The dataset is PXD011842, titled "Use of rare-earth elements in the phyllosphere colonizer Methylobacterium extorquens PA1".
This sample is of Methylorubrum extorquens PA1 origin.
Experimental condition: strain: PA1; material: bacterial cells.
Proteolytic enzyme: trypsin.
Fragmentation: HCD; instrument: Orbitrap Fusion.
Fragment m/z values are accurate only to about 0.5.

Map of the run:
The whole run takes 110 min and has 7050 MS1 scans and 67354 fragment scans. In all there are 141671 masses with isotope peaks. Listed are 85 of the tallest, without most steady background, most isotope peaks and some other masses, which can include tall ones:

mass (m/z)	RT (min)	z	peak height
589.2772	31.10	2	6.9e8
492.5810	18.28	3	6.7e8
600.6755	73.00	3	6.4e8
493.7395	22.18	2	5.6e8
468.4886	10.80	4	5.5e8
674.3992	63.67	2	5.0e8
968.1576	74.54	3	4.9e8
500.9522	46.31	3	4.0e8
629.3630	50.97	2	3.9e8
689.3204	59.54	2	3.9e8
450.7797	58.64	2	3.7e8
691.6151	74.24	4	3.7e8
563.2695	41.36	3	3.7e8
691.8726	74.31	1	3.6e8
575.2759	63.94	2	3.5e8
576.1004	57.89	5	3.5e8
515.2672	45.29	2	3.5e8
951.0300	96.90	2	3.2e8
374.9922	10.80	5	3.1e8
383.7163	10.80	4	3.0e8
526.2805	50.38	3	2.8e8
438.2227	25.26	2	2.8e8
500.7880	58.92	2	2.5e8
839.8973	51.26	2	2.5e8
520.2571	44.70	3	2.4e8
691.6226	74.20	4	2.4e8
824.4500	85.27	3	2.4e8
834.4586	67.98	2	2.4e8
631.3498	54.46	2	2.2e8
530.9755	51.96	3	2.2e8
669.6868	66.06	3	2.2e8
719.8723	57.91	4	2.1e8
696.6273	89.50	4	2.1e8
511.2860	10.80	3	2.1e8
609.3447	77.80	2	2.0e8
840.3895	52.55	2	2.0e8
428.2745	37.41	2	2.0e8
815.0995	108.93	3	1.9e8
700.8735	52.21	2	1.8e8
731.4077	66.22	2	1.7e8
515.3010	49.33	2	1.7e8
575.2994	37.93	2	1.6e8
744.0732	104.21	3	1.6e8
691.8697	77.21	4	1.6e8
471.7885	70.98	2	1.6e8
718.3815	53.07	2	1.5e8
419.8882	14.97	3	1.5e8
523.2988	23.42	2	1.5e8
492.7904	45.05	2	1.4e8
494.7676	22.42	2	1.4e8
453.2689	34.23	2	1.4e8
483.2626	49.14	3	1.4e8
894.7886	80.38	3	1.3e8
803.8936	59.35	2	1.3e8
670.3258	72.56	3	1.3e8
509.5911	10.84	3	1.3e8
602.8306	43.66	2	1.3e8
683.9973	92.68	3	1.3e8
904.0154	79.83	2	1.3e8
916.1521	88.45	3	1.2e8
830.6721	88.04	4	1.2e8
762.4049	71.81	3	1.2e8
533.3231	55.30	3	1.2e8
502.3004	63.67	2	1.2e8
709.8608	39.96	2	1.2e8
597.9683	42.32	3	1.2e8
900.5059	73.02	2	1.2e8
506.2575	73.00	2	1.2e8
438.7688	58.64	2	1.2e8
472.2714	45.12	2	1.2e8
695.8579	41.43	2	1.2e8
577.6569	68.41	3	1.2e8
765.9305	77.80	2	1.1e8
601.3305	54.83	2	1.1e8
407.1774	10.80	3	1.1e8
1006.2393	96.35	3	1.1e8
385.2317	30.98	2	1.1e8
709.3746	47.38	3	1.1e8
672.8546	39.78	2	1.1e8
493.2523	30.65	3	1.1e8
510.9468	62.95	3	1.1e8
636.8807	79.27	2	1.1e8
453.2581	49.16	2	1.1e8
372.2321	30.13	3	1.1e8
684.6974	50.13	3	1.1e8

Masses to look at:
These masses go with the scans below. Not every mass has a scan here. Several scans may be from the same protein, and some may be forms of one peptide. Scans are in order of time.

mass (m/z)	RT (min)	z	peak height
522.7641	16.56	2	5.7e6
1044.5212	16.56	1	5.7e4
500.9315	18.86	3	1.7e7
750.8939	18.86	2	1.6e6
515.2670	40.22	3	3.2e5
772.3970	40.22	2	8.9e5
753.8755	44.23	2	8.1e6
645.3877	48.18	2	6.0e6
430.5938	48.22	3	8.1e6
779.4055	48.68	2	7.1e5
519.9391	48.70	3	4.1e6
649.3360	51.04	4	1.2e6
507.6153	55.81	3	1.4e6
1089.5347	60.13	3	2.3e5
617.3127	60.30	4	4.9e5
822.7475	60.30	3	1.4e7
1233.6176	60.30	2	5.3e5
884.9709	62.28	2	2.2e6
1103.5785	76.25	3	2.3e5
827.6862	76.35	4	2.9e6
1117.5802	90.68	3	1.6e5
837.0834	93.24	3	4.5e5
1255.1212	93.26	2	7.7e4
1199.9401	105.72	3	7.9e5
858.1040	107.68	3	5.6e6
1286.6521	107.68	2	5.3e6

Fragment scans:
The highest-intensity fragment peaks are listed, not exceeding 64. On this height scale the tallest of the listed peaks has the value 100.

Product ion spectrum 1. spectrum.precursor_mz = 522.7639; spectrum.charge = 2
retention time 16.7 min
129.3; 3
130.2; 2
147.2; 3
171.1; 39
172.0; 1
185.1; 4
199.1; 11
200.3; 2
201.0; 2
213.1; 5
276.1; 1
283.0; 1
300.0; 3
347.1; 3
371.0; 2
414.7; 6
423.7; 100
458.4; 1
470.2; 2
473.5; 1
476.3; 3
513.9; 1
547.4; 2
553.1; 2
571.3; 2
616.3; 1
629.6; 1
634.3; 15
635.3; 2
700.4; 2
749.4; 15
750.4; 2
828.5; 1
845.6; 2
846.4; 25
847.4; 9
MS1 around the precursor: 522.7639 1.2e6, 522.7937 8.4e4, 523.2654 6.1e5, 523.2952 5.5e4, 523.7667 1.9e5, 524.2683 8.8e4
Possible sequences:
* VVPDSAEAEK	0.99
Peak labels:
129.3; 3 (y1-H2O)
130.2; 2 (unassigned)
147.2; 3 (y1)
171.1; 39 (a2)
172.0; 1 (unassigned)
185.1; 4 (unassigned)
199.1; 11 (b2)
200.3; 2 (unassigned)
201.0; 2 (unassigned)
213.1; 5 (unassigned)
276.1; 1 (unassigned)
283.0; 1 (unassigned)
300.0; 3 (unassigned)
347.1; 3 (y3)
371.0; 2 (unassigned)
414.7; 6 (y8-H2O^2)
423.7; 100 (y8^2)
458.4; 1 (unassigned)
470.2; 2 (unassigned)
473.5; 1 (unassigned)
476.3; 3 (y4)
513.9; 1 (unassigned)
547.4; 2 (y5)
553.1; 2 (unassigned)
571.3; 2 (unassigned)
616.3; 1 (unassigned)
629.6; 1 (unassigned)
634.3; 15 (y6)
635.3; 2 (y6+i)
700.4; 2 (unassigned)
749.4; 15 (y7)
750.4; 2 (y7+i)
828.5; 1 (unassigned)
845.6; 2 (unassigned)
846.4; 25 (y8)
847.4; 9 (y8+i)

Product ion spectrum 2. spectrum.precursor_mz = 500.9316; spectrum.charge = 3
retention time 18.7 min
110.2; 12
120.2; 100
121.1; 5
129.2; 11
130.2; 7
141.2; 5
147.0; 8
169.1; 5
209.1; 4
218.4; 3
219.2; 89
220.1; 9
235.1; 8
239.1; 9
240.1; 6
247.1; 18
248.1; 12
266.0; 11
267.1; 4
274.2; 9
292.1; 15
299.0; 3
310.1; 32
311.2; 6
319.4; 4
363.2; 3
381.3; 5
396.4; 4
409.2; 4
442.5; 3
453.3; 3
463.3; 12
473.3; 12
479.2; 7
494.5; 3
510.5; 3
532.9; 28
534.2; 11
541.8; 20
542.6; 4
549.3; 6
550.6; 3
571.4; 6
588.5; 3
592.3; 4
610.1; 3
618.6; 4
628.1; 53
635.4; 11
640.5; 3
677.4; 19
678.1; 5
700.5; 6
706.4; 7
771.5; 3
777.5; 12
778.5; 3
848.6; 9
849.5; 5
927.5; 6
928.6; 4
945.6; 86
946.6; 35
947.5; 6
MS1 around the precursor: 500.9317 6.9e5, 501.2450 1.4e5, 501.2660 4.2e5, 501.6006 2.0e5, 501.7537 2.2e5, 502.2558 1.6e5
Possible sequences:
* FVATHPAAATAGSTAK	0.99
Peak labels:
110.2; 12 (imm(H))
120.2; 100 (imm(F))
121.1; 5 (unassigned)
129.2; 11 (y1-H2O)
130.2; 7 (unassigned)
141.2; 5 (unassigned)
147.0; 8 (unassigned)
169.1; 5 (unassigned)
209.1; 4 (unassigned)
218.4; 3 (unassigned)
219.2; 89 (a2)
220.1; 9 (unassigned)
235.1; 8 (unassigned)
239.1; 9 (unassigned)
240.1; 6 (unassigned)
247.1; 18 (b2)
248.1; 12 (unassigned)
266.0; 11 (unassigned)
267.1; 4 (unassigned)
274.2; 9 (unassigned)
292.1; 15 (unassigned)
299.0; 3 (unassigned)
310.1; 32 (unassigned)
311.2; 6 (unassigned)
319.4; 4 (unassigned)
363.2; 3 (unassigned)
381.3; 5 (unassigned)
396.4; 4 (unassigned)
409.2; 4 (unassigned)
442.5; 3 (unassigned)
453.3; 3 (unassigned)
463.3; 12 (y5)
473.3; 12 (y11^2)
479.2; 7 (unassigned)
494.5; 3 (unassigned)
510.5; 3 (unassigned)
532.9; 28 (y12-H2O^2)
534.2; 11 (y6)
541.8; 20 (y12^2)
542.6; 4 (unassigned)
549.3; 6 (unassigned)
550.6; 3 (unassigned)
571.4; 6 (unassigned)
588.5; 3 (unassigned)
592.3; 4 (unassigned)
610.1; 3 (unassigned)
618.6; 4 (unassigned)
628.1; 53 (y14^2)
635.4; 11 (y7)
640.5; 3 (unassigned)
677.4; 19 (y15^2)
678.1; 5 (unassigned)
700.5; 6 (unassigned)
706.4; 7 (unassigned)
771.5; 3 (unassigned)
777.5; 12 (y9)
778.5; 3 (y9+i)
848.6; 9 (y10)
849.5; 5 (y10+i)
927.5; 6 (y11-H2O)
928.6; 4 (unassigned)
945.6; 86 (y11)
946.6; 35 (y11+i)
947.5; 6 (unassigned)

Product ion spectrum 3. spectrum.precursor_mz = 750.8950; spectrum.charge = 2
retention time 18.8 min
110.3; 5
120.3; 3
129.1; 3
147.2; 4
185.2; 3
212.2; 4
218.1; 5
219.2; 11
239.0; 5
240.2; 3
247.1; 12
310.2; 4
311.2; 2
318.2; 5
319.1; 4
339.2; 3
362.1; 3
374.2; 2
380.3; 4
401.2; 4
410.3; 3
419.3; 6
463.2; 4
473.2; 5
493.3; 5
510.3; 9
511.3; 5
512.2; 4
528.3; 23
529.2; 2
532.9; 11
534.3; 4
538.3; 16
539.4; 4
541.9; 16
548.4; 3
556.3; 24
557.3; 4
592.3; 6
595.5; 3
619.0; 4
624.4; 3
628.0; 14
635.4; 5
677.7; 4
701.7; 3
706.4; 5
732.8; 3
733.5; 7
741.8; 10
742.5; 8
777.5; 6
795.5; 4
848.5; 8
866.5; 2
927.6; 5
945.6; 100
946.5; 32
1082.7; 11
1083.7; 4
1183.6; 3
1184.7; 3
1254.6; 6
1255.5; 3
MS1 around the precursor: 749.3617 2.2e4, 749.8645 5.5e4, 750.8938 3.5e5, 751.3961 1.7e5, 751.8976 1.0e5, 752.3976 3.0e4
Same neutral mass as scan 2, in a different charge state and at about the same time. The peaks in common include scan 2's b2, y5, y6, y11, y12^2 and y14^2.
Possible sequences:
* FVATHPAAATAGSTAK	0.99
Peak labels:
110.3; 5 (unassigned)
120.3; 3 (unassigned)
129.1; 3 (y1-H2O)
147.2; 4 (y1)
185.2; 3 (unassigned)
212.2; 4 (unassigned)
218.1; 5 (y2)
219.2; 11 (a2)
239.0; 5 (unassigned)
240.2; 3 (unassigned)
247.1; 12 (b2)
310.2; 4 (unassigned)
311.2; 2 (unassigned)
318.2; 5 (b3)
319.1; 4 (unassigned)
339.2; 3 (unassigned)
362.1; 3 (unassigned)
374.2; 2 (unassigned)
380.3; 4 (unassigned)
401.2; 4 (b4-H2O)
410.3; 3 (unassigned)
419.3; 6 (b4)
463.2; 4 (y5)
473.2; 5 (unassigned)
493.3; 5 (unassigned)
510.3; 9 (unassigned)
511.3; 5 (unassigned)
512.2; 4 (unassigned)
528.3; 23 (a5)
529.2; 2 (unassigned)
532.9; 11 (y12-H2O^2)
534.3; 4 (y6)
538.3; 16 (b5-H2O)
539.4; 4 (b5-H2O+i)
541.9; 16 (y12^2)
548.4; 3 (unassigned)
556.3; 24 (b5)
557.3; 4 (b5+i)
592.3; 6 (unassigned)
595.5; 3 (unassigned)
619.0; 4 (unassigned)
624.4; 3 (unassigned)
628.0; 14 (y14^2)
635.4; 5 (unassigned)
677.7; 4 (unassigned)
701.7; 3 (unassigned)
706.4; 5 (unassigned)
732.8; 3 (unassigned)
733.5; 7 (unassigned)
741.8; 10 (parent-H2O^2)
742.5; 8 (unassigned)
777.5; 6 (unassigned)
795.5; 4 (b8)
848.5; 8 (unassigned)
866.5; 2 (b9)
927.6; 5 (y11-H2O)
945.6; 100 (y11)
946.5; 32 (y11+i)
1082.7; 11 (y12)
1083.7; 4 (y12+i)
1183.6; 3 (y13)
1184.7; 3 (y13+i)
1254.6; 6 (y14)
1255.5; 3 (y14+i)

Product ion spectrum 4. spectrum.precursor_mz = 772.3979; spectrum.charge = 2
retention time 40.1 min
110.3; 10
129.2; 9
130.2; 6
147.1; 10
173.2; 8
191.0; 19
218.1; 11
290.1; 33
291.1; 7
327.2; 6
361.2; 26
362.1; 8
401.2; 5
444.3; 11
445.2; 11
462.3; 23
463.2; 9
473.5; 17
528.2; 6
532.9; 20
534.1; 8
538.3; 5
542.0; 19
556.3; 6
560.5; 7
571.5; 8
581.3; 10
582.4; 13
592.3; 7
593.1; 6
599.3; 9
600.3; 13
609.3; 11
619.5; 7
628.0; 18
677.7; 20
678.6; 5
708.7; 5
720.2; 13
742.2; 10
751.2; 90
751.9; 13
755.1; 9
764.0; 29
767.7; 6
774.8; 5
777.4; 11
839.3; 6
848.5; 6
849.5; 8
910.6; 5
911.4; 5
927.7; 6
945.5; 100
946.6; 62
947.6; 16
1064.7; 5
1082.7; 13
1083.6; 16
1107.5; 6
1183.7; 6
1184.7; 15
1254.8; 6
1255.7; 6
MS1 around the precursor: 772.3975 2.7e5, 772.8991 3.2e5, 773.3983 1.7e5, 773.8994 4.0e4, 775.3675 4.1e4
Relative to scan 3, the neutral mass is about 43.01 Da heavier. The peaks in common include scan 3's y1, y2, y5, y11, y12, y12^2, y13 and y14^2. Moved by the same mass: that scan's b2 to 290.1, b3 to 361.2, b4 to 462.3, b5 to 599.3.
Possible sequences:
* [+43.0058]-FVATHPAAATAGSTAK	0.90
Peak labels:
110.3; 10 (unassigned)
129.2; 9 (unassigned)
130.2; 6 (unassigned)
147.1; 10 (y1)
173.2; 8 (unassigned)
191.0; 19 (b1)
218.1; 11 (y2)
290.1; 33 (b2)
291.1; 7 (unassigned)
327.2; 6 (unassigned)
361.2; 26 (b3)
362.1; 8 (b3+i)
401.2; 5 (unassigned)
444.3; 11 (b4-H2O)
445.2; 11 (unassigned)
462.3; 23 (b4)
463.2; 9 (y5)
473.5; 17 (y11^2)
528.2; 6 (unassigned)
532.9; 20 (unassigned)
534.1; 8 (unassigned)
538.3; 5 (unassigned)
542.0; 19 (y12^2)
556.3; 6 (unassigned)
560.5; 7 (unassigned)
571.5; 8 (unassigned)
581.3; 10 (b5-H2O)
582.4; 13 (unassigned)
592.3; 7 (y13^2)
593.1; 6 (unassigned)
599.3; 9 (b5)
600.3; 13 (unassigned)
609.3; 11 (unassigned)
619.5; 7 (unassigned)
628.0; 18 (y14^2)
677.7; 20 (unassigned)
678.6; 5 (unassigned)
708.7; 5 (unassigned)
720.2; 13 (unassigned)
742.2; 10 (unassigned)
751.2; 90 (unassigned)
751.9; 13 (unassigned)
755.1; 9 (unassigned)
764.0; 29 (unassigned)
767.7; 6 (unassigned)
774.8; 5 (unassigned)
777.4; 11 (y9)
839.3; 6 (unassigned)
848.5; 6 (y10)
849.5; 8 (unassigned)
910.6; 5 (unassigned)
911.4; 5 (unassigned)
927.7; 6 (unassigned)
945.5; 100 (y11)
946.6; 62 (y11+i)
947.6; 16 (unassigned)
1064.7; 5 (y12-H2O)
1082.7; 13 (y12)
1083.6; 16 (unassigned)
1107.5; 6 (unassigned)
1183.7; 6 (y13)
1184.7; 15 (unassigned)
1254.8; 6 (unassigned)
1255.7; 6 (unassigned)

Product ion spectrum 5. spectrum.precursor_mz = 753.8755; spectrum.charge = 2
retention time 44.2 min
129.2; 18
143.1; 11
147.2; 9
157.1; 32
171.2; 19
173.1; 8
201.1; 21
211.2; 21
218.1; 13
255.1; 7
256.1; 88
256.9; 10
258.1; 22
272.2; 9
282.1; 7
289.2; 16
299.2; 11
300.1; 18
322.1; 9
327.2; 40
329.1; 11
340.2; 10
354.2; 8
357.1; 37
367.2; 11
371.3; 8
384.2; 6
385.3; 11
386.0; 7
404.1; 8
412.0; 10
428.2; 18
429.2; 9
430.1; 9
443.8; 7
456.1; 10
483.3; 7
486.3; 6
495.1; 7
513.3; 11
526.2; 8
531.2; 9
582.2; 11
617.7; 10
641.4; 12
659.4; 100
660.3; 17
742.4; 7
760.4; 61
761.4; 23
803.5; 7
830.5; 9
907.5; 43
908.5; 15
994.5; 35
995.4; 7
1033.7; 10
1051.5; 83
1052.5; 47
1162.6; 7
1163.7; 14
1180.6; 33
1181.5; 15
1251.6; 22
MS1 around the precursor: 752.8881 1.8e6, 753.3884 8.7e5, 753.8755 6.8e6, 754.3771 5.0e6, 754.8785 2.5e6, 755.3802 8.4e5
Possible sequences:
* GVVAEGSFTPSADAAK	0.99
Peak labels:
129.2; 18 (a2 or y1-H2O)
143.1; 11 (unassigned)
147.2; 9 (y1)
157.1; 32 (b2)
171.2; 19 (unassigned)
173.1; 8 (unassigned)
201.1; 21 (y2-NH3)
211.2; 21 (unassigned)
218.1; 13 (y2)
255.1; 7 (unassigned)
256.1; 88 (b3)
256.9; 10 (unassigned)
258.1; 22 (unassigned)
272.2; 9 (y3-NH3)
282.1; 7 (unassigned)
289.2; 16 (y3)
299.2; 11 (a4)
300.1; 18 (unassigned)
322.1; 9 (unassigned)
327.2; 40 (b4)
329.1; 11 (unassigned)
340.2; 10 (unassigned)
354.2; 8 (unassigned)
357.1; 37 (unassigned)
367.2; 11 (unassigned)
371.3; 8 (unassigned)
384.2; 6 (unassigned)
385.3; 11 (unassigned)
386.0; 7 (unassigned)
404.1; 8 (y4)
412.0; 10 (unassigned)
428.2; 18 (unassigned)
429.2; 9 (unassigned)
430.1; 9 (unassigned)
443.8; 7 (unassigned)
456.1; 10 (unassigned)
483.3; 7 (unassigned)
486.3; 6 (unassigned)
495.1; 7 (b6-H2O)
513.3; 11 (b6)
526.2; 8 (y11^2)
531.2; 9 (unassigned)
582.2; 11 (unassigned)
617.7; 10 (unassigned)
641.4; 12 (y7-H2O)
659.4; 100 (y7)
660.3; 17 (y7+i)
742.4; 7 (y8-H2O)
760.4; 61 (y8)
761.4; 23 (y8+i)
803.5; 7 (unassigned)
830.5; 9 (b9-H2O)
907.5; 43 (y9)
908.5; 15 (y9+i)
994.5; 35 (y10)
995.4; 7 (y10+i)
1033.7; 10 (unassigned)
1051.5; 83 (y11)
1052.5; 47 (y11+i)
1162.6; 7 (y12-H2O)
1163.7; 14 (unassigned)
1180.6; 33 (y12)
1181.5; 15 (y12+i)
1251.6; 22 (y13)

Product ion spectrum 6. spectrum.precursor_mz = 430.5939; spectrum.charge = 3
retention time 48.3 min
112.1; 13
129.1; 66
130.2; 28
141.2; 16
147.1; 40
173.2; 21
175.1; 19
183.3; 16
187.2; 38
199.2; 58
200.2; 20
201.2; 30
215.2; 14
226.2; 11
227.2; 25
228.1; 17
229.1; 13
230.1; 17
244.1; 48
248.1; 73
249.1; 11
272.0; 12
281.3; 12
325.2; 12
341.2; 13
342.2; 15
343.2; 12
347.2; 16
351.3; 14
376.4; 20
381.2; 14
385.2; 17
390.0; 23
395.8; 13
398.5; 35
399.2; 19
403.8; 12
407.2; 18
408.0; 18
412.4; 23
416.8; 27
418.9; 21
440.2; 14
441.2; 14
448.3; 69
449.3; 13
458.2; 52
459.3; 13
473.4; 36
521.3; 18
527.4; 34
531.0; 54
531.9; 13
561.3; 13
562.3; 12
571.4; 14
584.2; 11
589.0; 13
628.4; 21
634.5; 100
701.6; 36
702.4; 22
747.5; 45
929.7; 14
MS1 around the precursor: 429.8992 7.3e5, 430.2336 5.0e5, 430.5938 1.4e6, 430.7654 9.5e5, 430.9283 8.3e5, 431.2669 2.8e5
Possible sequences:
* KTLDLGTLTVTK	0.99
Peak labels:
112.1; 13 (unassigned)
129.1; 66 (y1-H2O)
130.2; 28 (unassigned)
141.2; 16 (unassigned)
147.1; 40 (y1)
173.2; 21 (unassigned)
175.1; 19 (unassigned)
183.3; 16 (unassigned)
187.2; 38 (unassigned)
199.2; 58 (unassigned)
200.2; 20 (unassigned)
201.2; 30 (unassigned)
215.2; 14 (unassigned)
226.2; 11 (unassigned)
227.2; 25 (unassigned)
228.1; 17 (unassigned)
229.1; 13 (unassigned)
230.1; 17 (unassigned)
244.1; 48 (unassigned)
248.1; 73 (y2)
249.1; 11 (unassigned)
272.0; 12 (unassigned)
281.3; 12 (y5^2)
325.2; 12 (unassigned)
341.2; 13 (unassigned)
342.2; 15 (unassigned)
343.2; 12 (unassigned)
347.2; 16 (y3)
351.3; 14 (unassigned)
376.4; 20 (unassigned)
381.2; 14 (unassigned)
385.2; 17 (unassigned)
390.0; 23 (unassigned)
395.8; 13 (unassigned)
398.5; 35 (unassigned)
399.2; 19 (unassigned)
403.8; 12 (unassigned)
407.2; 18 (unassigned)
408.0; 18 (unassigned)
412.4; 23 (unassigned)
416.8; 27 (y8^2)
418.9; 21 (unassigned)
440.2; 14 (unassigned)
441.2; 14 (unassigned)
448.3; 69 (y4)
449.3; 13 (y4+i)
458.2; 52 (b4)
459.3; 13 (b4+i)
473.4; 36 (unassigned)
521.3; 18 (unassigned)
527.4; 34 (unassigned)
531.0; 54 (y10^2)
531.9; 13 (unassigned)
561.3; 13 (y5)
562.3; 12 (unassigned)
571.4; 14 (b5)
584.2; 11 (unassigned)
589.0; 13 (unassigned)
628.4; 21 (b6)
634.5; 100 (unassigned)
701.6; 36 (unassigned)
702.4; 22 (unassigned)
747.5; 45 (unassigned)
929.7; 14 (unassigned)

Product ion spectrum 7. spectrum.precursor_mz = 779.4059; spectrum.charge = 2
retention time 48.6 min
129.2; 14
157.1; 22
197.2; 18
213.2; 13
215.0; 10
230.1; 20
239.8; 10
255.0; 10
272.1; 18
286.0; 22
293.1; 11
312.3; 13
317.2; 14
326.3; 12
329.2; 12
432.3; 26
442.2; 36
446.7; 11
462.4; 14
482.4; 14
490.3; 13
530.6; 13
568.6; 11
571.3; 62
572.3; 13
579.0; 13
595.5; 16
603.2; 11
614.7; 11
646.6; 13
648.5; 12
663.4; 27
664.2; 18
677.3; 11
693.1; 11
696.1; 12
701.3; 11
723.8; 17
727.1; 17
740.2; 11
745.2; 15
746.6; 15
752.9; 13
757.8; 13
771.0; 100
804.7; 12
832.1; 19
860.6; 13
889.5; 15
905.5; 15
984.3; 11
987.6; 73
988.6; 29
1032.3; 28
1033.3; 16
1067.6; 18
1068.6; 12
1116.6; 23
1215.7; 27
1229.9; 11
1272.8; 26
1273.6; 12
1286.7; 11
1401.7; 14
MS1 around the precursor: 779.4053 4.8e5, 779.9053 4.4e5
Possible sequences:
* REPNYLVDEIGPR	0.99
Peak labels:
129.2; 14 (a1)
157.1; 22 (y1-H2O)
197.2; 18 (unassigned)
213.2; 13 (unassigned)
215.0; 10 (unassigned)
230.1; 20 (unassigned)
239.8; 10 (unassigned)
255.0; 10 (unassigned)
272.1; 18 (y2)
286.0; 22 (b2)
293.1; 11 (unassigned)
312.3; 13 (unassigned)
317.2; 14 (unassigned)
326.3; 12 (unassigned)
329.2; 12 (y3)
432.3; 26 (unassigned)
442.2; 36 (y4)
446.7; 11 (unassigned)
462.4; 14 (unassigned)
482.4; 14 (unassigned)
490.3; 13 (unassigned)
530.6; 13 (unassigned)
568.6; 11 (unassigned)
571.3; 62 (y5)
572.3; 13 (y5+i)
579.0; 13 (unassigned)
595.5; 16 (unassigned)
603.2; 11 (unassigned)
614.7; 11 (unassigned)
646.6; 13 (unassigned)
648.5; 12 (unassigned)
663.4; 27 (unassigned)
664.2; 18 (unassigned)
677.3; 11 (unassigned)
693.1; 11 (unassigned)
696.1; 12 (unassigned)
701.3; 11 (y12^2)
723.8; 17 (unassigned)
727.1; 17 (unassigned)
740.2; 11 (unassigned)
745.2; 15 (unassigned)
746.6; 15 (unassigned)
752.9; 13 (unassigned)
757.8; 13 (unassigned)
771.0; 100 (unassigned)
804.7; 12 (unassigned)
832.1; 19 (unassigned)
860.6; 13 (unassigned)
889.5; 15 (unassigned)
905.5; 15 (unassigned)
984.3; 11 (unassigned)
987.6; 73 (b8)
988.6; 29 (b8+i)
1032.3; 28 (unassigned)
1033.3; 16 (unassigned)
1067.6; 18 (unassigned)
1068.6; 12 (unassigned)
1116.6; 23 (b9)
1215.7; 27 (unassigned)
1229.9; 11 (unassigned)
1272.8; 26 (y11)
1273.6; 12 (y11+i)
1286.7; 11 (b11)
1401.7; 14 (y12)

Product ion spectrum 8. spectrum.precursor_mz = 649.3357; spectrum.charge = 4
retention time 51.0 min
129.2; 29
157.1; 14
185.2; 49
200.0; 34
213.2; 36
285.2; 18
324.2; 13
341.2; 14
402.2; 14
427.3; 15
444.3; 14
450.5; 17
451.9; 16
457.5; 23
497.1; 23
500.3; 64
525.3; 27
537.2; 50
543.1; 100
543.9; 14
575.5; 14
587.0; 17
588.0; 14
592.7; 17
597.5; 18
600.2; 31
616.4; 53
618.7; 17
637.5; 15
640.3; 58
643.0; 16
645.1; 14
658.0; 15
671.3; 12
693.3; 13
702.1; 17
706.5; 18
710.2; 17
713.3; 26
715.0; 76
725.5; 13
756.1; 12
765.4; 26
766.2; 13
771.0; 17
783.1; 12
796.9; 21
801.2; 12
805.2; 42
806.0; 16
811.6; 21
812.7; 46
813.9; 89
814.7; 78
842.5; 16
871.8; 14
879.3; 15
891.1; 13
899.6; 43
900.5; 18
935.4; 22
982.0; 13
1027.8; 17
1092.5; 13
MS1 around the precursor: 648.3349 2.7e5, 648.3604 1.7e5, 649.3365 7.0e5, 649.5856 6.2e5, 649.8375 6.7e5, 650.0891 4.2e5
Possible sequences:
* VLAQLAEAGDPTNDATKPWPESRK	0.99
Peak labels:
129.2; 29 (y1-H2O)
157.1; 14 (unassigned)
185.2; 49 (a2)
200.0; 34 (unassigned)
213.2; 36 (b2)
285.2; 18 (unassigned)
324.2; 13 (unassigned)
341.2; 14 (unassigned)
402.2; 14 (unassigned)
427.3; 15 (unassigned)
444.3; 14 (unassigned)
450.5; 17 (y7^2)
451.9; 16 (unassigned)
457.5; 23 (unassigned)
497.1; 23 (unassigned)
500.3; 64 (unassigned)
525.3; 27 (unassigned)
537.2; 50 (unassigned)
543.1; 100 (y14^3)
543.9; 14 (unassigned)
575.5; 14 (unassigned)
587.0; 17 (unassigned)
588.0; 14 (unassigned)
592.7; 17 (unassigned)
597.5; 18 (unassigned)
600.2; 31 (unassigned)
616.4; 53 (y5)
618.7; 17 (unassigned)
637.5; 15 (unassigned)
640.3; 58 (unassigned)
643.0; 16 (unassigned)
645.1; 14 (parent-H2O^4)
658.0; 15 (y11^2)
671.3; 12 (unassigned)
693.3; 13 (unassigned)
702.1; 17 (unassigned)
706.5; 18 (unassigned)
710.2; 17 (unassigned)
713.3; 26 (unassigned)
715.0; 76 (y12^2)
725.5; 13 (b7)
756.1; 12 (unassigned)
765.4; 26 (y13^2)
766.2; 13 (unassigned)
771.0; 17 (unassigned)
783.1; 12 (unassigned)
796.9; 21 (unassigned)
801.2; 12 (unassigned)
805.2; 42 (unassigned)
806.0; 16 (unassigned)
811.6; 21 (unassigned)
812.7; 46 (unassigned)
813.9; 89 (y14^2)
814.7; 78 (unassigned)
842.5; 16 (unassigned)
871.8; 14 (y15^2)
879.3; 15 (unassigned)
891.1; 13 (unassigned)
899.6; 43 (y7)
900.5; 18 (y7+i)
935.4; 22 (y17^2)
982.0; 13 (unassigned)
1027.8; 17 (unassigned)
1092.5; 13 (unassigned)

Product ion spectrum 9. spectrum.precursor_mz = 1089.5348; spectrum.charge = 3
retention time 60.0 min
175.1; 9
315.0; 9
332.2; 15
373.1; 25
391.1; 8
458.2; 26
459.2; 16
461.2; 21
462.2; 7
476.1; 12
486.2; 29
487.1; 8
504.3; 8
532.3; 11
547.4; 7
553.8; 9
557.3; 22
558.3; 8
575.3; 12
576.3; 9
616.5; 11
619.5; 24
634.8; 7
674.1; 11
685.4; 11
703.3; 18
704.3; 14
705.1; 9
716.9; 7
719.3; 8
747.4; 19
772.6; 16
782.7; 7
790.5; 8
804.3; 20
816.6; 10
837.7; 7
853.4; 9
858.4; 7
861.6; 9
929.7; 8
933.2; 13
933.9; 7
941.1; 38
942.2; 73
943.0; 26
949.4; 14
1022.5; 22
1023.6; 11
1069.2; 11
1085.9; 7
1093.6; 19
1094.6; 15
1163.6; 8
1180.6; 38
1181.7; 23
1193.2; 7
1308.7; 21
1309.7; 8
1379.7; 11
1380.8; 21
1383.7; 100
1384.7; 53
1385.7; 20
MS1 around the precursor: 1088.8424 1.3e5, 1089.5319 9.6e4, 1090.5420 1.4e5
Possible sequences: not identified

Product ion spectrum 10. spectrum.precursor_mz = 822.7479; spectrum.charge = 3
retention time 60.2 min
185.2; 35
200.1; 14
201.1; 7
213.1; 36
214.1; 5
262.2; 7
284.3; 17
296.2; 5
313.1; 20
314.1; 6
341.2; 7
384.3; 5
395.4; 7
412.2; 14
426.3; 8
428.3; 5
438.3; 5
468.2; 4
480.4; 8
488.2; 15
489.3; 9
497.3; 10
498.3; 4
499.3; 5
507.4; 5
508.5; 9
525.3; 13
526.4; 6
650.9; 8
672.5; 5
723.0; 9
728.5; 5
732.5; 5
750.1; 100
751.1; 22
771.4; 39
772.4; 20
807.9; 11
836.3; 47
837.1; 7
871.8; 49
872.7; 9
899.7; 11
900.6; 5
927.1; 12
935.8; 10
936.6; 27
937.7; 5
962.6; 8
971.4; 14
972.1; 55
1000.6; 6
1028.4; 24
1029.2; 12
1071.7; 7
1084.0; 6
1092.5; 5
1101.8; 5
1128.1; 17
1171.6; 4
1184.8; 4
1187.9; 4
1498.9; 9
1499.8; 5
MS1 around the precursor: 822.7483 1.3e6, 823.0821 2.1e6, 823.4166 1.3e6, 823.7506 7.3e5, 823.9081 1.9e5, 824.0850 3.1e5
Relative to scan 8, this peptide measures about 128.09 Da lighter. Shared peaks include scan 8's b2. Shifted by that mass, divided by the ion's charge: that scan's y5 to 488.2 (y4 here), y7 to 771.4 (y6 here), y12^2 to 650.9 (y11^2 here), y14^2 to 750.1 (y13^2 here), y17^2 to 871.8 (y16^2 here).
Possible sequences:
* VLAQLAEAGDPTNDATKPWPESR	0.99
Peak labels:
185.2; 35 (a2)
200.1; 14 (unassigned)
201.1; 7 (unassigned)
213.1; 36 (b2)
214.1; 5 (unassigned)
262.2; 7 (y2)
284.3; 17 (b3)
296.2; 5 (unassigned)
313.1; 20 (unassigned)
314.1; 6 (unassigned)
341.2; 7 (unassigned)
384.3; 5 (a4)
395.4; 7 (unassigned)
412.2; 14 (b4)
426.3; 8 (unassigned)
428.3; 5 (unassigned)
438.3; 5 (unassigned)
468.2; 4 (unassigned)
480.4; 8 (unassigned)
488.2; 15 (y4)
489.3; 9 (unassigned)
497.3; 10 (a5)
498.3; 4 (unassigned)
499.3; 5 (unassigned)
507.4; 5 (unassigned)
508.5; 9 (unassigned)
525.3; 13 (b5)
526.4; 6 (b5+i)
650.9; 8 (y11^2)
672.5; 5 (unassigned)
723.0; 9 (unassigned)
728.5; 5 (unassigned)
732.5; 5 (unassigned)
750.1; 100 (y13^2)
751.1; 22 (unassigned)
771.4; 39 (y6)
772.4; 20 (y6+i)
807.9; 11 (unassigned)
836.3; 47 (y15^2)
837.1; 7 (unassigned)
871.8; 49 (y16^2)
872.7; 9 (unassigned)
899.7; 11 (unassigned)
900.6; 5 (unassigned)
927.1; 12 (y17-H2O^2)
935.8; 10 (y17^2)
936.6; 27 (unassigned)
937.7; 5 (unassigned)
962.6; 8 (y18-H2O^2)
971.4; 14 (y18^2)
972.1; 55 (unassigned)
1000.6; 6 (y8)
1028.4; 24 (y19^2)
1029.2; 12 (unassigned)
1071.7; 7 (unassigned)
1084.0; 6 (unassigned)
1092.5; 5 (unassigned)
1101.8; 5 (unassigned)
1128.1; 17 (unassigned)
1171.6; 4 (unassigned)
1184.8; 4 (unassigned)
1187.9; 4 (unassigned)
1498.9; 9 (unassigned)
1499.8; 5 (unassigned)

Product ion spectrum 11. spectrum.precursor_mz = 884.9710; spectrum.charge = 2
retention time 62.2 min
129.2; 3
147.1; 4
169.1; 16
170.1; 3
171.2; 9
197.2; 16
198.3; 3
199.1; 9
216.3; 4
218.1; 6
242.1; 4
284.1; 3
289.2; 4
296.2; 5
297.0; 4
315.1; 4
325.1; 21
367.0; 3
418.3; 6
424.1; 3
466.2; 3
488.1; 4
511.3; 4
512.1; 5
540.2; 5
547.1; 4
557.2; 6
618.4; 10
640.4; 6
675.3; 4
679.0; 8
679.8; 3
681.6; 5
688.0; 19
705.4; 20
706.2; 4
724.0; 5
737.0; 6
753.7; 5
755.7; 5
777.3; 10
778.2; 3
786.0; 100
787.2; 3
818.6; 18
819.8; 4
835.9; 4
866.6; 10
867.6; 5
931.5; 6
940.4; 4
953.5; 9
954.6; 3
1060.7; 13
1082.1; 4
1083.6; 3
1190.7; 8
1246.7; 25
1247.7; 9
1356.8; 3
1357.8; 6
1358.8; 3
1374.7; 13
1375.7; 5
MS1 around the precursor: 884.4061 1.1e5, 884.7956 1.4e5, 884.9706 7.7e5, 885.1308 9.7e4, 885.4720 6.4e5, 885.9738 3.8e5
Possible sequences:
* VVPVQGEEILSAEEAAK	0.99
Peak labels:
129.2; 3 (y1-H2O)
147.1; 4 (y1)
169.1; 16 (unassigned)
170.1; 3 (unassigned)
171.2; 9 (a2)
197.2; 16 (unassigned)
198.3; 3 (unassigned)
199.1; 9 (b2)
216.3; 4 (unassigned)
218.1; 6 (y2)
242.1; 4 (unassigned)
284.1; 3 (unassigned)
289.2; 4 (y3)
296.2; 5 (b3)
297.0; 4 (unassigned)
315.1; 4 (unassigned)
325.1; 21 (unassigned)
367.0; 3 (unassigned)
418.3; 6 (y4)
424.1; 3 (unassigned)
466.2; 3 (unassigned)
488.1; 4 (unassigned)
511.3; 4 (unassigned)
512.1; 5 (unassigned)
540.2; 5 (unassigned)
547.1; 4 (y5)
557.2; 6 (unassigned)
618.4; 10 (y6)
640.4; 6 (unassigned)
675.3; 4 (unassigned)
679.0; 8 (unassigned)
679.8; 3 (unassigned)
681.6; 5 (a7)
688.0; 19 (y13^2)
705.4; 20 (y7)
706.2; 4 (unassigned)
724.0; 5 (unassigned)
737.0; 6 (unassigned)
753.7; 5 (unassigned)
755.7; 5 (unassigned)
777.3; 10 (unassigned)
778.2; 3 (unassigned)
786.0; 100 (y15^2)
787.2; 3 (unassigned)
818.6; 18 (y8)
819.8; 4 (unassigned)
835.9; 4 (unassigned)
866.6; 10 (unassigned)
867.6; 5 (unassigned)
931.5; 6 (y9)
940.4; 4 (unassigned)
953.5; 9 (unassigned)
954.6; 3 (unassigned)
1060.7; 13 (y10)
1082.1; 4 (unassigned)
1083.6; 3 (unassigned)
1190.7; 8 (unassigned)
1246.7; 25 (y12)
1247.7; 9 (y12+i)
1356.8; 3 (y13-H2O)
1357.8; 6 (y13-NH3)
1358.8; 3 (y13-NH3+i)
1374.7; 13 (y13)
1375.7; 5 (y13+i)

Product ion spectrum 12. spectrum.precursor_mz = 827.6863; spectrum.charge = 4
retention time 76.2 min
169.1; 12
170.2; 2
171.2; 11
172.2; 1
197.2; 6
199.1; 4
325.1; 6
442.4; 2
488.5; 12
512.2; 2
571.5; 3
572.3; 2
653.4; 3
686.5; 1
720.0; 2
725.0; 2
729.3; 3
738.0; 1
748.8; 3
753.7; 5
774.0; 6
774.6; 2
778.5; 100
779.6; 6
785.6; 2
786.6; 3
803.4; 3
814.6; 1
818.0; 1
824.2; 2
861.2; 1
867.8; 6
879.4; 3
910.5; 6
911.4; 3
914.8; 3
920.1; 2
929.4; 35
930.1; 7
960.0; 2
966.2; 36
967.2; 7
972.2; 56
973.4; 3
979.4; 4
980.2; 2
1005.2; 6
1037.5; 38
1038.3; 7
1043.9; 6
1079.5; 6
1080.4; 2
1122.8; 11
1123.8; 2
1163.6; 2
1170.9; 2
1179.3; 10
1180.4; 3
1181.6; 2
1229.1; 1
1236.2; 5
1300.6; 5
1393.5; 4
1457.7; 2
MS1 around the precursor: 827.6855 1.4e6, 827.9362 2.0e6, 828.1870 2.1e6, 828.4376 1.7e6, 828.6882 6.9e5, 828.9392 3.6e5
Possible sequences:
* VVPVQGEEILSAEEAAKREPNYLVDEIGPR	0.99
Peak labels:
169.1; 12 (unassigned)
170.2; 2 (unassigned)
171.2; 11 (a2)
172.2; 1 (unassigned)
197.2; 6 (unassigned)
199.1; 4 (b2)
325.1; 6 (unassigned)
442.4; 2 (y4)
488.5; 12 (unassigned)
512.2; 2 (unassigned)
571.5; 3 (unassigned)
572.3; 2 (unassigned)
653.4; 3 (unassigned)
686.5; 1 (unassigned)
720.0; 2 (unassigned)
725.0; 2 (unassigned)
729.3; 3 (unassigned)
738.0; 1 (unassigned)
748.8; 3 (unassigned)
753.7; 5 (unassigned)
774.0; 6 (unassigned)
774.6; 2 (unassigned)
778.5; 100 (unassigned)
779.6; 6 (unassigned)
785.6; 2 (unassigned)
786.6; 3 (y21^3)
803.4; 3 (unassigned)
814.6; 1 (unassigned)
818.0; 1 (unassigned)
824.2; 2 (unassigned)
861.2; 1 (unassigned)
867.8; 6 (unassigned)
879.4; 3 (unassigned)
910.5; 6 (unassigned)
911.4; 3 (unassigned)
914.8; 3 (y16^2)
920.1; 2 (unassigned)
929.4; 35 (y25^3)
930.1; 7 (unassigned)
960.0; 2 (unassigned)
966.2; 36 (y26-H2O^3 or y26-NH3^3)
967.2; 7 (unassigned)
972.2; 56 (y26^3)
973.4; 3 (unassigned)
979.4; 4 (unassigned)
980.2; 2 (unassigned)
1005.2; 6 (unassigned)
1037.5; 38 (y28^3)
1038.3; 7 (unassigned)
1043.9; 6 (unassigned)
1079.5; 6 (unassigned)
1080.4; 2 (unassigned)
1122.8; 11 (y20^2)
1123.8; 2 (unassigned)
1163.6; 2 (unassigned)
1170.9; 2 (unassigned)
1179.3; 10 (y21^2)
1180.4; 3 (unassigned)
1181.6; 2 (unassigned)
1229.1; 1 (unassigned)
1236.2; 5 (unassigned)
1300.6; 5 (unassigned)
1393.5; 4 (y25^2)
1457.7; 2 (unassigned)

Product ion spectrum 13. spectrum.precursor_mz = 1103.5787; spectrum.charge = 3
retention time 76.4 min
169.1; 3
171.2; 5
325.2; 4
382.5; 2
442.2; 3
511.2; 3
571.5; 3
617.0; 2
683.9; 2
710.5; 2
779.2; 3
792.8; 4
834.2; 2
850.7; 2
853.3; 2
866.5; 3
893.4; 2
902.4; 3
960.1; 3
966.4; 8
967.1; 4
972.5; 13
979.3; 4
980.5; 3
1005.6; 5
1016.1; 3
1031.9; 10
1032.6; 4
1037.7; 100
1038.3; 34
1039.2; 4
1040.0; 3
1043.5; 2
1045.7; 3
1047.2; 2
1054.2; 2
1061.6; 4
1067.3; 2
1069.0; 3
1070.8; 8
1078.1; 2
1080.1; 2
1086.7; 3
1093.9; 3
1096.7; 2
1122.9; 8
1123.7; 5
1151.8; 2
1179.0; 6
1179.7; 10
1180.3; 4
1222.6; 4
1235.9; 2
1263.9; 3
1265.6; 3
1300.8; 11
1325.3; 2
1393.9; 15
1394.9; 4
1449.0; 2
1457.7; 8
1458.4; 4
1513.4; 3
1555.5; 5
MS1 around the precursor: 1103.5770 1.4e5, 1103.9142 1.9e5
Possible sequences:
* VVPVQGEEILSAEEAAKREPNYLVDEIGPR selected as M+1	0.35
Peak labels:
169.1; 3 (unassigned)
171.2; 5 (a2)
325.2; 4 (unassigned)
382.5; 2 (unassigned)
442.2; 3 (y4)
511.2; 3 (unassigned)
571.5; 3 (y5)
617.0; 2 (unassigned)
683.9; 2 (unassigned)
710.5; 2 (unassigned)
779.2; 3 (unassigned)
792.8; 4 (unassigned)
834.2; 2 (unassigned)
850.7; 2 (unassigned)
853.3; 2 (unassigned)
866.5; 3 (unassigned)
893.4; 2 (unassigned)
902.4; 3 (unassigned)
960.1; 3 (unassigned)
966.4; 8 (unassigned)
967.1; 4 (unassigned)
972.5; 13 (unassigned)
979.3; 4 (y17^2)
980.5; 3 (unassigned)
1005.6; 5 (unassigned)
1016.1; 3 (unassigned)
1031.9; 10 (unassigned)
1032.6; 4 (unassigned)
1037.7; 100 (y28^3)
1038.3; 34 (unassigned)
1039.2; 4 (unassigned)
1040.0; 3 (unassigned)
1043.5; 2 (unassigned)
1045.7; 3 (unassigned)
1047.2; 2 (unassigned)
1054.2; 2 (unassigned)
1061.6; 4 (y9)
1067.3; 2 (b20^2)
1069.0; 3 (unassigned)
1070.8; 8 (unassigned)
1078.1; 2 (unassigned)
1080.1; 2 (unassigned)
1086.7; 3 (unassigned)
1093.9; 3 (unassigned)
1096.7; 2 (unassigned)
1122.9; 8 (y20^2)
1123.7; 5 (unassigned)
1151.8; 2 (b11)
1179.0; 6 (y21^2)
1179.7; 10 (unassigned)
1180.3; 4 (unassigned)
1222.6; 4 (b12)
1235.9; 2 (y22^2)
1263.9; 3 (unassigned)
1265.6; 3 (unassigned)
1300.8; 11 (unassigned)
1325.3; 2 (unassigned)
1393.9; 15 (unassigned)
1394.9; 4 (unassigned)
1449.0; 2 (unassigned)
1457.7; 8 (y26^2)
1458.4; 4 (unassigned)
1513.4; 3 (unassigned)
1555.5; 5 (y28^2)

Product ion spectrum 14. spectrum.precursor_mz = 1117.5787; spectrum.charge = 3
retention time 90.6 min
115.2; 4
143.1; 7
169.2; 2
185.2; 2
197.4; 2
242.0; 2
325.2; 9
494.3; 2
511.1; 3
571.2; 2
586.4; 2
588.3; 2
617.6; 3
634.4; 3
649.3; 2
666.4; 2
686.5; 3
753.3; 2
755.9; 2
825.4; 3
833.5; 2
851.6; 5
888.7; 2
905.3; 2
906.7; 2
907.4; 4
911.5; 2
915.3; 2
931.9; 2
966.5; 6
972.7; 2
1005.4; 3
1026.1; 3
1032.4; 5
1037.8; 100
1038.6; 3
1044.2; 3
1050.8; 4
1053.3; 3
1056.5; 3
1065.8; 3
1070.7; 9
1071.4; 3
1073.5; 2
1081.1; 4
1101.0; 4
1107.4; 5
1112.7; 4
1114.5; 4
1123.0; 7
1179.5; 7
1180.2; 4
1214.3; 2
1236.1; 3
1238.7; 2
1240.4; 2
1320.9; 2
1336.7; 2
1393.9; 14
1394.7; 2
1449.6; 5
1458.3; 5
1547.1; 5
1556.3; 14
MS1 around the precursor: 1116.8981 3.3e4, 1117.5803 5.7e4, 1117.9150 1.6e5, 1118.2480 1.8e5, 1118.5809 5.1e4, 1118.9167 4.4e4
Possible sequences:
* [+43.0058]-VVPVQGEEILSAEEAAKREPNYLVDEIGPR	0.40
Peak labels:
115.2; 4 (a1)
143.1; 7 (b1)
169.2; 2 (unassigned)
185.2; 2 (unassigned)
197.4; 2 (unassigned)
242.0; 2 (b2)
325.2; 9 (unassigned)
494.3; 2 (unassigned)
511.1; 3 (unassigned)
571.2; 2 (y5)
586.4; 2 (unassigned)
588.3; 2 (unassigned)
617.6; 3 (unassigned)
634.4; 3 (unassigned)
649.3; 2 (unassigned)
666.4; 2 (unassigned)
686.5; 3 (y6)
753.3; 2 (unassigned)
755.9; 2 (unassigned)
825.4; 3 (unassigned)
833.5; 2 (b16^2)
851.6; 5 (unassigned)
888.7; 2 (unassigned)
905.3; 2 (unassigned)
906.7; 2 (unassigned)
907.4; 4 (unassigned)
911.5; 2 (unassigned)
915.3; 2 (unassigned)
931.9; 2 (unassigned)
966.5; 6 (unassigned)
972.7; 2 (unassigned)
1005.4; 3 (unassigned)
1026.1; 3 (unassigned)
1032.4; 5 (unassigned)
1037.8; 100 (unassigned)
1038.6; 3 (unassigned)
1044.2; 3 (unassigned)
1050.8; 4 (unassigned)
1053.3; 3 (unassigned)
1056.5; 3 (unassigned)
1065.8; 3 (unassigned)
1070.7; 9 (unassigned)
1071.4; 3 (unassigned)
1073.5; 2 (unassigned)
1081.1; 4 (unassigned)
1101.0; 4 (unassigned)
1107.4; 5 (b10)
1112.7; 4 (unassigned)
1114.5; 4 (unassigned)
1123.0; 7 (unassigned)
1179.5; 7 (y21^2)
1180.2; 4 (unassigned)
1214.3; 2 (unassigned)
1236.1; 3 (unassigned)
1238.7; 2 (unassigned)
1240.4; 2 (unassigned)
1320.9; 2 (unassigned)
1336.7; 2 (unassigned)
1393.9; 14 (unassigned)
1394.7; 2 (unassigned)
1449.6; 5 (unassigned)
1458.3; 5 (unassigned)
1547.1; 5 (unassigned)
1556.3; 14 (unassigned)

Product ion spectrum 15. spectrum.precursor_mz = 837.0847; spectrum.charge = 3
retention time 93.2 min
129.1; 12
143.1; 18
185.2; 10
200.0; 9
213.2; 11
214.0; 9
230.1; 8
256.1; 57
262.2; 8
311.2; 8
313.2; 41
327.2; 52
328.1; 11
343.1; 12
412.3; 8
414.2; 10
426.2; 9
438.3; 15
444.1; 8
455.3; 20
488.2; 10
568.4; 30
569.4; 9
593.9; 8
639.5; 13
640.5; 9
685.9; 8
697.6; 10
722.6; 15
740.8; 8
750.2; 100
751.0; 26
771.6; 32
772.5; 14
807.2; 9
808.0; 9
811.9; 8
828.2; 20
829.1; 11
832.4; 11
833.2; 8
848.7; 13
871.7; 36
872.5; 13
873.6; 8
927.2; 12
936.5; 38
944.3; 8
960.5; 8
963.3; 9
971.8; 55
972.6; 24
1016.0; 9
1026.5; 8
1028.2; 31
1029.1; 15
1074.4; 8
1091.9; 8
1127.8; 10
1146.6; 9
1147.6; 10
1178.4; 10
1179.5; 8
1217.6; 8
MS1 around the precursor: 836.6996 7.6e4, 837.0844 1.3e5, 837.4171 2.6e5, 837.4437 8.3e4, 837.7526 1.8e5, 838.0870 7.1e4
Compared with scan 10, this peptide measures about 43.01 Da heavier. Shared peaks include scan 10's y2, y4, y6, y13^2, y16^2, y18^2 and y19^2. Shifted by that mass: that scan's b2 to 256.1, b3 to 327.2, b4 to 455.3, b5 to 568.4.
Possible sequences:
* [+43.0058]-VLAQLAEAGDPTNDATKPWPESR	0.85
Peak labels:
129.1; 12 (unassigned)
143.1; 18 (b1)
185.2; 10 (unassigned)
200.0; 9 (unassigned)
213.2; 11 (unassigned)
214.0; 9 (unassigned)
230.1; 8 (unassigned)
256.1; 57 (b2)
262.2; 8 (y2)
311.2; 8 (unassigned)
313.2; 41 (unassigned)
327.2; 52 (b3)
328.1; 11 (unassigned)
343.1; 12 (unassigned)
412.3; 8 (unassigned)
414.2; 10 (unassigned)
426.2; 9 (unassigned)
438.3; 15 (b4-NH3)
444.1; 8 (unassigned)
455.3; 20 (b4)
488.2; 10 (y4)
568.4; 30 (b5)
569.4; 9 (b5+i)
593.9; 8 (y10^2)
639.5; 13 (b6)
640.5; 9 (unassigned)
685.9; 8 (y19^3)
697.6; 10 (unassigned)
722.6; 15 (unassigned)
740.8; 8 (unassigned)
750.2; 100 (y13^2)
751.0; 26 (unassigned)
771.6; 32 (y6)
772.5; 14 (y6+i)
807.2; 9 (unassigned)
808.0; 9 (unassigned)
811.9; 8 (unassigned)
828.2; 20 (unassigned)
829.1; 11 (unassigned)
832.4; 11 (unassigned)
833.2; 8 (unassigned)
848.7; 13 (unassigned)
871.7; 36 (y16^2)
872.5; 13 (unassigned)
873.6; 8 (unassigned)
927.2; 12 (unassigned)
936.5; 38 (unassigned)
944.3; 8 (unassigned)
960.5; 8 (unassigned)
963.3; 9 (unassigned)
971.8; 55 (y18^2)
972.6; 24 (unassigned)
1016.0; 9 (unassigned)
1026.5; 8 (unassigned)
1028.2; 31 (y19^2)
1029.1; 15 (unassigned)
1074.4; 8 (unassigned)
1091.9; 8 (y20^2)
1127.8; 10 (y21^2)
1146.6; 9 (unassigned)
1147.6; 10 (unassigned)
1178.4; 10 (unassigned)
1179.5; 8 (unassigned)
1217.6; 8 (unassigned)

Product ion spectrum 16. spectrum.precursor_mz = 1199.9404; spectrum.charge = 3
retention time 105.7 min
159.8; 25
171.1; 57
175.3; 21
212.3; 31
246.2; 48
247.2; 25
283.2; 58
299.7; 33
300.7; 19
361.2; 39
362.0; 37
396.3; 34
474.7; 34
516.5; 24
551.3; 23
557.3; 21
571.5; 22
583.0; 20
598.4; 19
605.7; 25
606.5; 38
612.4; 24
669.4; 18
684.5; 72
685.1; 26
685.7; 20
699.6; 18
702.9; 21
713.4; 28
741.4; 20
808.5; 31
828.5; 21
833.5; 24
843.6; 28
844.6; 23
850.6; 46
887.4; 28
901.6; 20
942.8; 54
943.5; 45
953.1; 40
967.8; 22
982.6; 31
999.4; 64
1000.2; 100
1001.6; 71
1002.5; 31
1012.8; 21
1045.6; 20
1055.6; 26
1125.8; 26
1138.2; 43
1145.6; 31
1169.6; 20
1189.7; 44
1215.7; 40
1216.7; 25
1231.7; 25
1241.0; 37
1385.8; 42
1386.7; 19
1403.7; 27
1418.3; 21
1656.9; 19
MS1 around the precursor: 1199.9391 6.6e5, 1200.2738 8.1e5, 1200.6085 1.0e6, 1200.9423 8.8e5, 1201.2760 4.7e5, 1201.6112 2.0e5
Possible sequences:
* VVPDSAEAEKALLFMPNALTDGIDVSDDPLIDAR	0.90
Peak labels:
159.8; 25 (unassigned)
171.1; 57 (a2)
175.3; 21 (y1)
212.3; 31 (unassigned)
246.2; 48 (y2)
247.2; 25 (unassigned)
283.2; 58 (unassigned)
299.7; 33 (unassigned)
300.7; 19 (unassigned)
361.2; 39 (y3)
362.0; 37 (unassigned)
396.3; 34 (unassigned)
474.7; 34 (unassigned)
516.5; 24 (unassigned)
551.3; 23 (b6-H2O or y10^2)
557.3; 21 (unassigned)
571.5; 22 (unassigned)
583.0; 20 (unassigned)
598.4; 19 (unassigned)
605.7; 25 (unassigned)
606.5; 38 (unassigned)
612.4; 24 (unassigned)
669.4; 18 (unassigned)
684.5; 72 (y6)
685.1; 26 (unassigned)
685.7; 20 (unassigned)
699.6; 18 (unassigned)
702.9; 21 (unassigned)
713.4; 28 (unassigned)
741.4; 20 (a8)
808.5; 31 (unassigned)
828.5; 21 (unassigned)
833.5; 24 (unassigned)
843.6; 28 (unassigned)
844.6; 23 (unassigned)
850.6; 46 (unassigned)
887.4; 28 (unassigned)
901.6; 20 (unassigned)
942.8; 54 (b18^2)
943.5; 45 (unassigned)
953.1; 40 (unassigned)
967.8; 22 (y27^3)
982.6; 31 (unassigned)
999.4; 64 (b19^2 or y19^2)
1000.2; 100 (unassigned)
1001.6; 71 (y9)
1002.5; 31 (y9+i)
1012.8; 21 (unassigned)
1045.6; 20 (unassigned)
1055.6; 26 (y20-H2O^2)
1125.8; 26 (unassigned)
1138.2; 43 (y21^2)
1145.6; 31 (unassigned)
1169.6; 20 (unassigned)
1189.7; 44 (unassigned)
1215.7; 40 (y11)
1216.7; 25 (y11+i)
1231.7; 25 (unassigned)
1241.0; 37 (unassigned)
1385.8; 42 (y13)
1386.7; 19 (y13+i)
1403.7; 27 (unassigned)
1418.3; 21 (unassigned)
1656.9; 19 (unassigned)

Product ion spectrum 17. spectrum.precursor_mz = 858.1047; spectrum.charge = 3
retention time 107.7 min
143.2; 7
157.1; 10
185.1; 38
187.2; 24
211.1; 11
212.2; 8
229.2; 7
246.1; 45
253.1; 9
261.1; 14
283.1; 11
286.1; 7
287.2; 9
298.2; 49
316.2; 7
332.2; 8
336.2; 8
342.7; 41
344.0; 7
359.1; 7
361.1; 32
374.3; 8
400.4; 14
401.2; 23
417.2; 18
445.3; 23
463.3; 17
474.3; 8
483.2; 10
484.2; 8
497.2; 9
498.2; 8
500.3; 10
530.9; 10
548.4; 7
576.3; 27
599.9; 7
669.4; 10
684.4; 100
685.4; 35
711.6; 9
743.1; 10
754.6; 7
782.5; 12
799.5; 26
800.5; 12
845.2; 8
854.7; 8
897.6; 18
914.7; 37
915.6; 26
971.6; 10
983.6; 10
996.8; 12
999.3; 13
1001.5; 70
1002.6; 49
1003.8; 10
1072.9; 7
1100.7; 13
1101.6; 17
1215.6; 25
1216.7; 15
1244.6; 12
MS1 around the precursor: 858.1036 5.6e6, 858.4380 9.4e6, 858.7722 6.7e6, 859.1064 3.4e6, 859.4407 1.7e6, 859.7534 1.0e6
Relative to scan 16, the neutral mass is about 1025.51 Da lighter. Recurring here: scan 16's y2, y3, y6, y9 and y11.
Possible sequences:
* ALLFMPNALTDGIDVSDDPLIDAR	0.99
Peak labels:
143.2; 7 (unassigned)
157.1; 10 (y1-H2O or a2)
185.1; 38 (b2)
187.2; 24 (unassigned)
211.1; 11 (unassigned)
212.2; 8 (unassigned)
229.2; 7 (y2-NH3)
246.1; 45 (y2)
253.1; 9 (unassigned)
261.1; 14 (unassigned)
283.1; 11 (unassigned)
286.1; 7 (unassigned)
287.2; 9 (unassigned)
298.2; 49 (b3)
316.2; 7 (unassigned)
332.2; 8 (unassigned)
336.2; 8 (unassigned)
342.7; 41 (y6^2)
344.0; 7 (unassigned)
359.1; 7 (unassigned)
361.1; 32 (y3)
374.3; 8 (unassigned)
400.4; 14 (y7^2)
401.2; 23 (unassigned)
417.2; 18 (unassigned)
445.3; 23 (b4)
463.3; 17 (unassigned)
474.3; 8 (y4)
483.2; 10 (unassigned)
484.2; 8 (unassigned)
497.2; 9 (unassigned)
498.2; 8 (unassigned)
500.3; 10 (unassigned)
530.9; 10 (unassigned)
548.4; 7 (a5)
576.3; 27 (b5)
599.9; 7 (unassigned)
669.4; 10 (unassigned)
684.4; 100 (y6)
685.4; 35 (y6+i)
711.6; 9 (unassigned)
743.1; 10 (unassigned)
754.6; 7 (unassigned)
782.5; 12 (y7-NH3)
799.5; 26 (y7)
800.5; 12 (y7+i)
845.2; 8 (unassigned)
854.7; 8 (unassigned)
897.6; 18 (unassigned)
914.7; 37 (unassigned)
915.6; 26 (unassigned)
971.6; 10 (b9)
983.6; 10 (y9-H2O)
996.8; 12 (unassigned)
999.3; 13 (y19^2)
1001.5; 70 (y9)
1002.6; 49 (y9+i)
1003.8; 10 (unassigned)
1072.9; 7 (unassigned)
1100.7; 13 (unassigned)
1101.6; 17 (unassigned)
1215.6; 25 (y11)
1216.7; 15 (y11+i)
1244.6; 12 (b12)

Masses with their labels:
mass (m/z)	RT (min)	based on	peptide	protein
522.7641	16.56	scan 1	VVPDSAEAEK	Catalase-related peroxidase (A0AAX3WPH9)
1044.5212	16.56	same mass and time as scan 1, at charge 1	VVPDSAEAEK	Catalase-related peroxidase (A0AAX3WPH9)
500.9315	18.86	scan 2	FVATHPAAATAGSTAK	Catalase-related peroxidase (A0AAX3WPH9)
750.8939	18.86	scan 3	FVATHPAAATAGSTAK	Catalase-related peroxidase (A0AAX3WPH9)
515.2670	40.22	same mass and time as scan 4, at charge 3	[+43.0058]-FVATHPAAATAGSTAK	Catalase-related peroxidase (A0AAX3WPH9)
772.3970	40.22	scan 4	[+43.0058]-FVATHPAAATAGSTAK	Catalase-related peroxidase (A0AAX3WPH9)
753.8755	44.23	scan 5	GVVAEGSFTPSADAAK	Catalase-related peroxidase (A0AAX3WPH9)
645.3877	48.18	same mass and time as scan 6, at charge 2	KTLDLGTLTVTK	Catalase-related peroxidase (A0AAX3WPH9)
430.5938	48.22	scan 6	KTLDLGTLTVTK	Catalase-related peroxidase (A0AAX3WPH9)
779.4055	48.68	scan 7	REPNYLVDEIGPR	Catalase-related peroxidase (A0AAX3WPH9)
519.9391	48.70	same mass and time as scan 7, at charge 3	REPNYLVDEIGPR	Catalase-related peroxidase (A0AAX3WPH9)
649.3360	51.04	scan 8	VLAQLAEAGDPTNDATKPWPESRK	Catalase-related peroxidase (A0AAX3WPH9)
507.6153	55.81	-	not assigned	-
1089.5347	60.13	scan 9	not assigned	-
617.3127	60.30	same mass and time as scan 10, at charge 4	VLAQLAEAGDPTNDATKPWPESR	Catalase-related peroxidase (A0AAX3WPH9)
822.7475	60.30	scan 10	VLAQLAEAGDPTNDATKPWPESR	Catalase-related peroxidase (A0AAX3WPH9)
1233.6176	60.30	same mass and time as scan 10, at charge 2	VLAQLAEAGDPTNDATKPWPESR	Catalase-related peroxidase (A0AAX3WPH9)
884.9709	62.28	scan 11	VVPVQGEEILSAEEAAK	Catalase-related peroxidase (A0AAX3WPH9)
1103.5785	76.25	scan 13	VVPVQGEEILSAEEAAKREPNYLVDEIGPR selected as M+1 (only a guess)	Catalase-related peroxidase (A0AAX3WPH9), if the peptide is right
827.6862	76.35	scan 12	VVPVQGEEILSAEEAAKREPNYLVDEIGPR	Catalase-related peroxidase (A0AAX3WPH9)
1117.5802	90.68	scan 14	[+43.0058]-VVPVQGEEILSAEEAAKREPNYLVDEIGPR (only a guess)	Catalase-related peroxidase (A0AAX3WPH9), if the peptide is right
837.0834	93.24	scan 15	[+43.0058]-VLAQLAEAGDPTNDATKPWPESR	Catalase-related peroxidase (A0AAX3WPH9)
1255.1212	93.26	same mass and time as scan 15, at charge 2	[+43.0058]-VLAQLAEAGDPTNDATKPWPESR	Catalase-related peroxidase (A0AAX3WPH9)
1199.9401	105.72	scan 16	VVPDSAEAEKALLFMPNALTDGIDVSDDPLIDAR	Catalase-related peroxidase (A0AAX3WPH9)
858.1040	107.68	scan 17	ALLFMPNALTDGIDVSDDPLIDAR	Catalase-related peroxidase (A0AAX3WPH9)
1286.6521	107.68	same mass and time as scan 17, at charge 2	ALLFMPNALTDGIDVSDDPLIDAR	Catalase-related peroxidase (A0AAX3WPH9)

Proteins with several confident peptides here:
- Scans 1, 2, 3, 4, 5, 6, 7, 8, 10, 11, 12, 15, 16 and 17: 11 peptides of Catalase-related peroxidase (KEC54_13030, A0AAX3WPH9, Methylorubrum extorquens). These scans cover residues 56-71, 163-178, 210-239 and 249-317 of its 330 residues. Scans 13 and 14 may belong here too.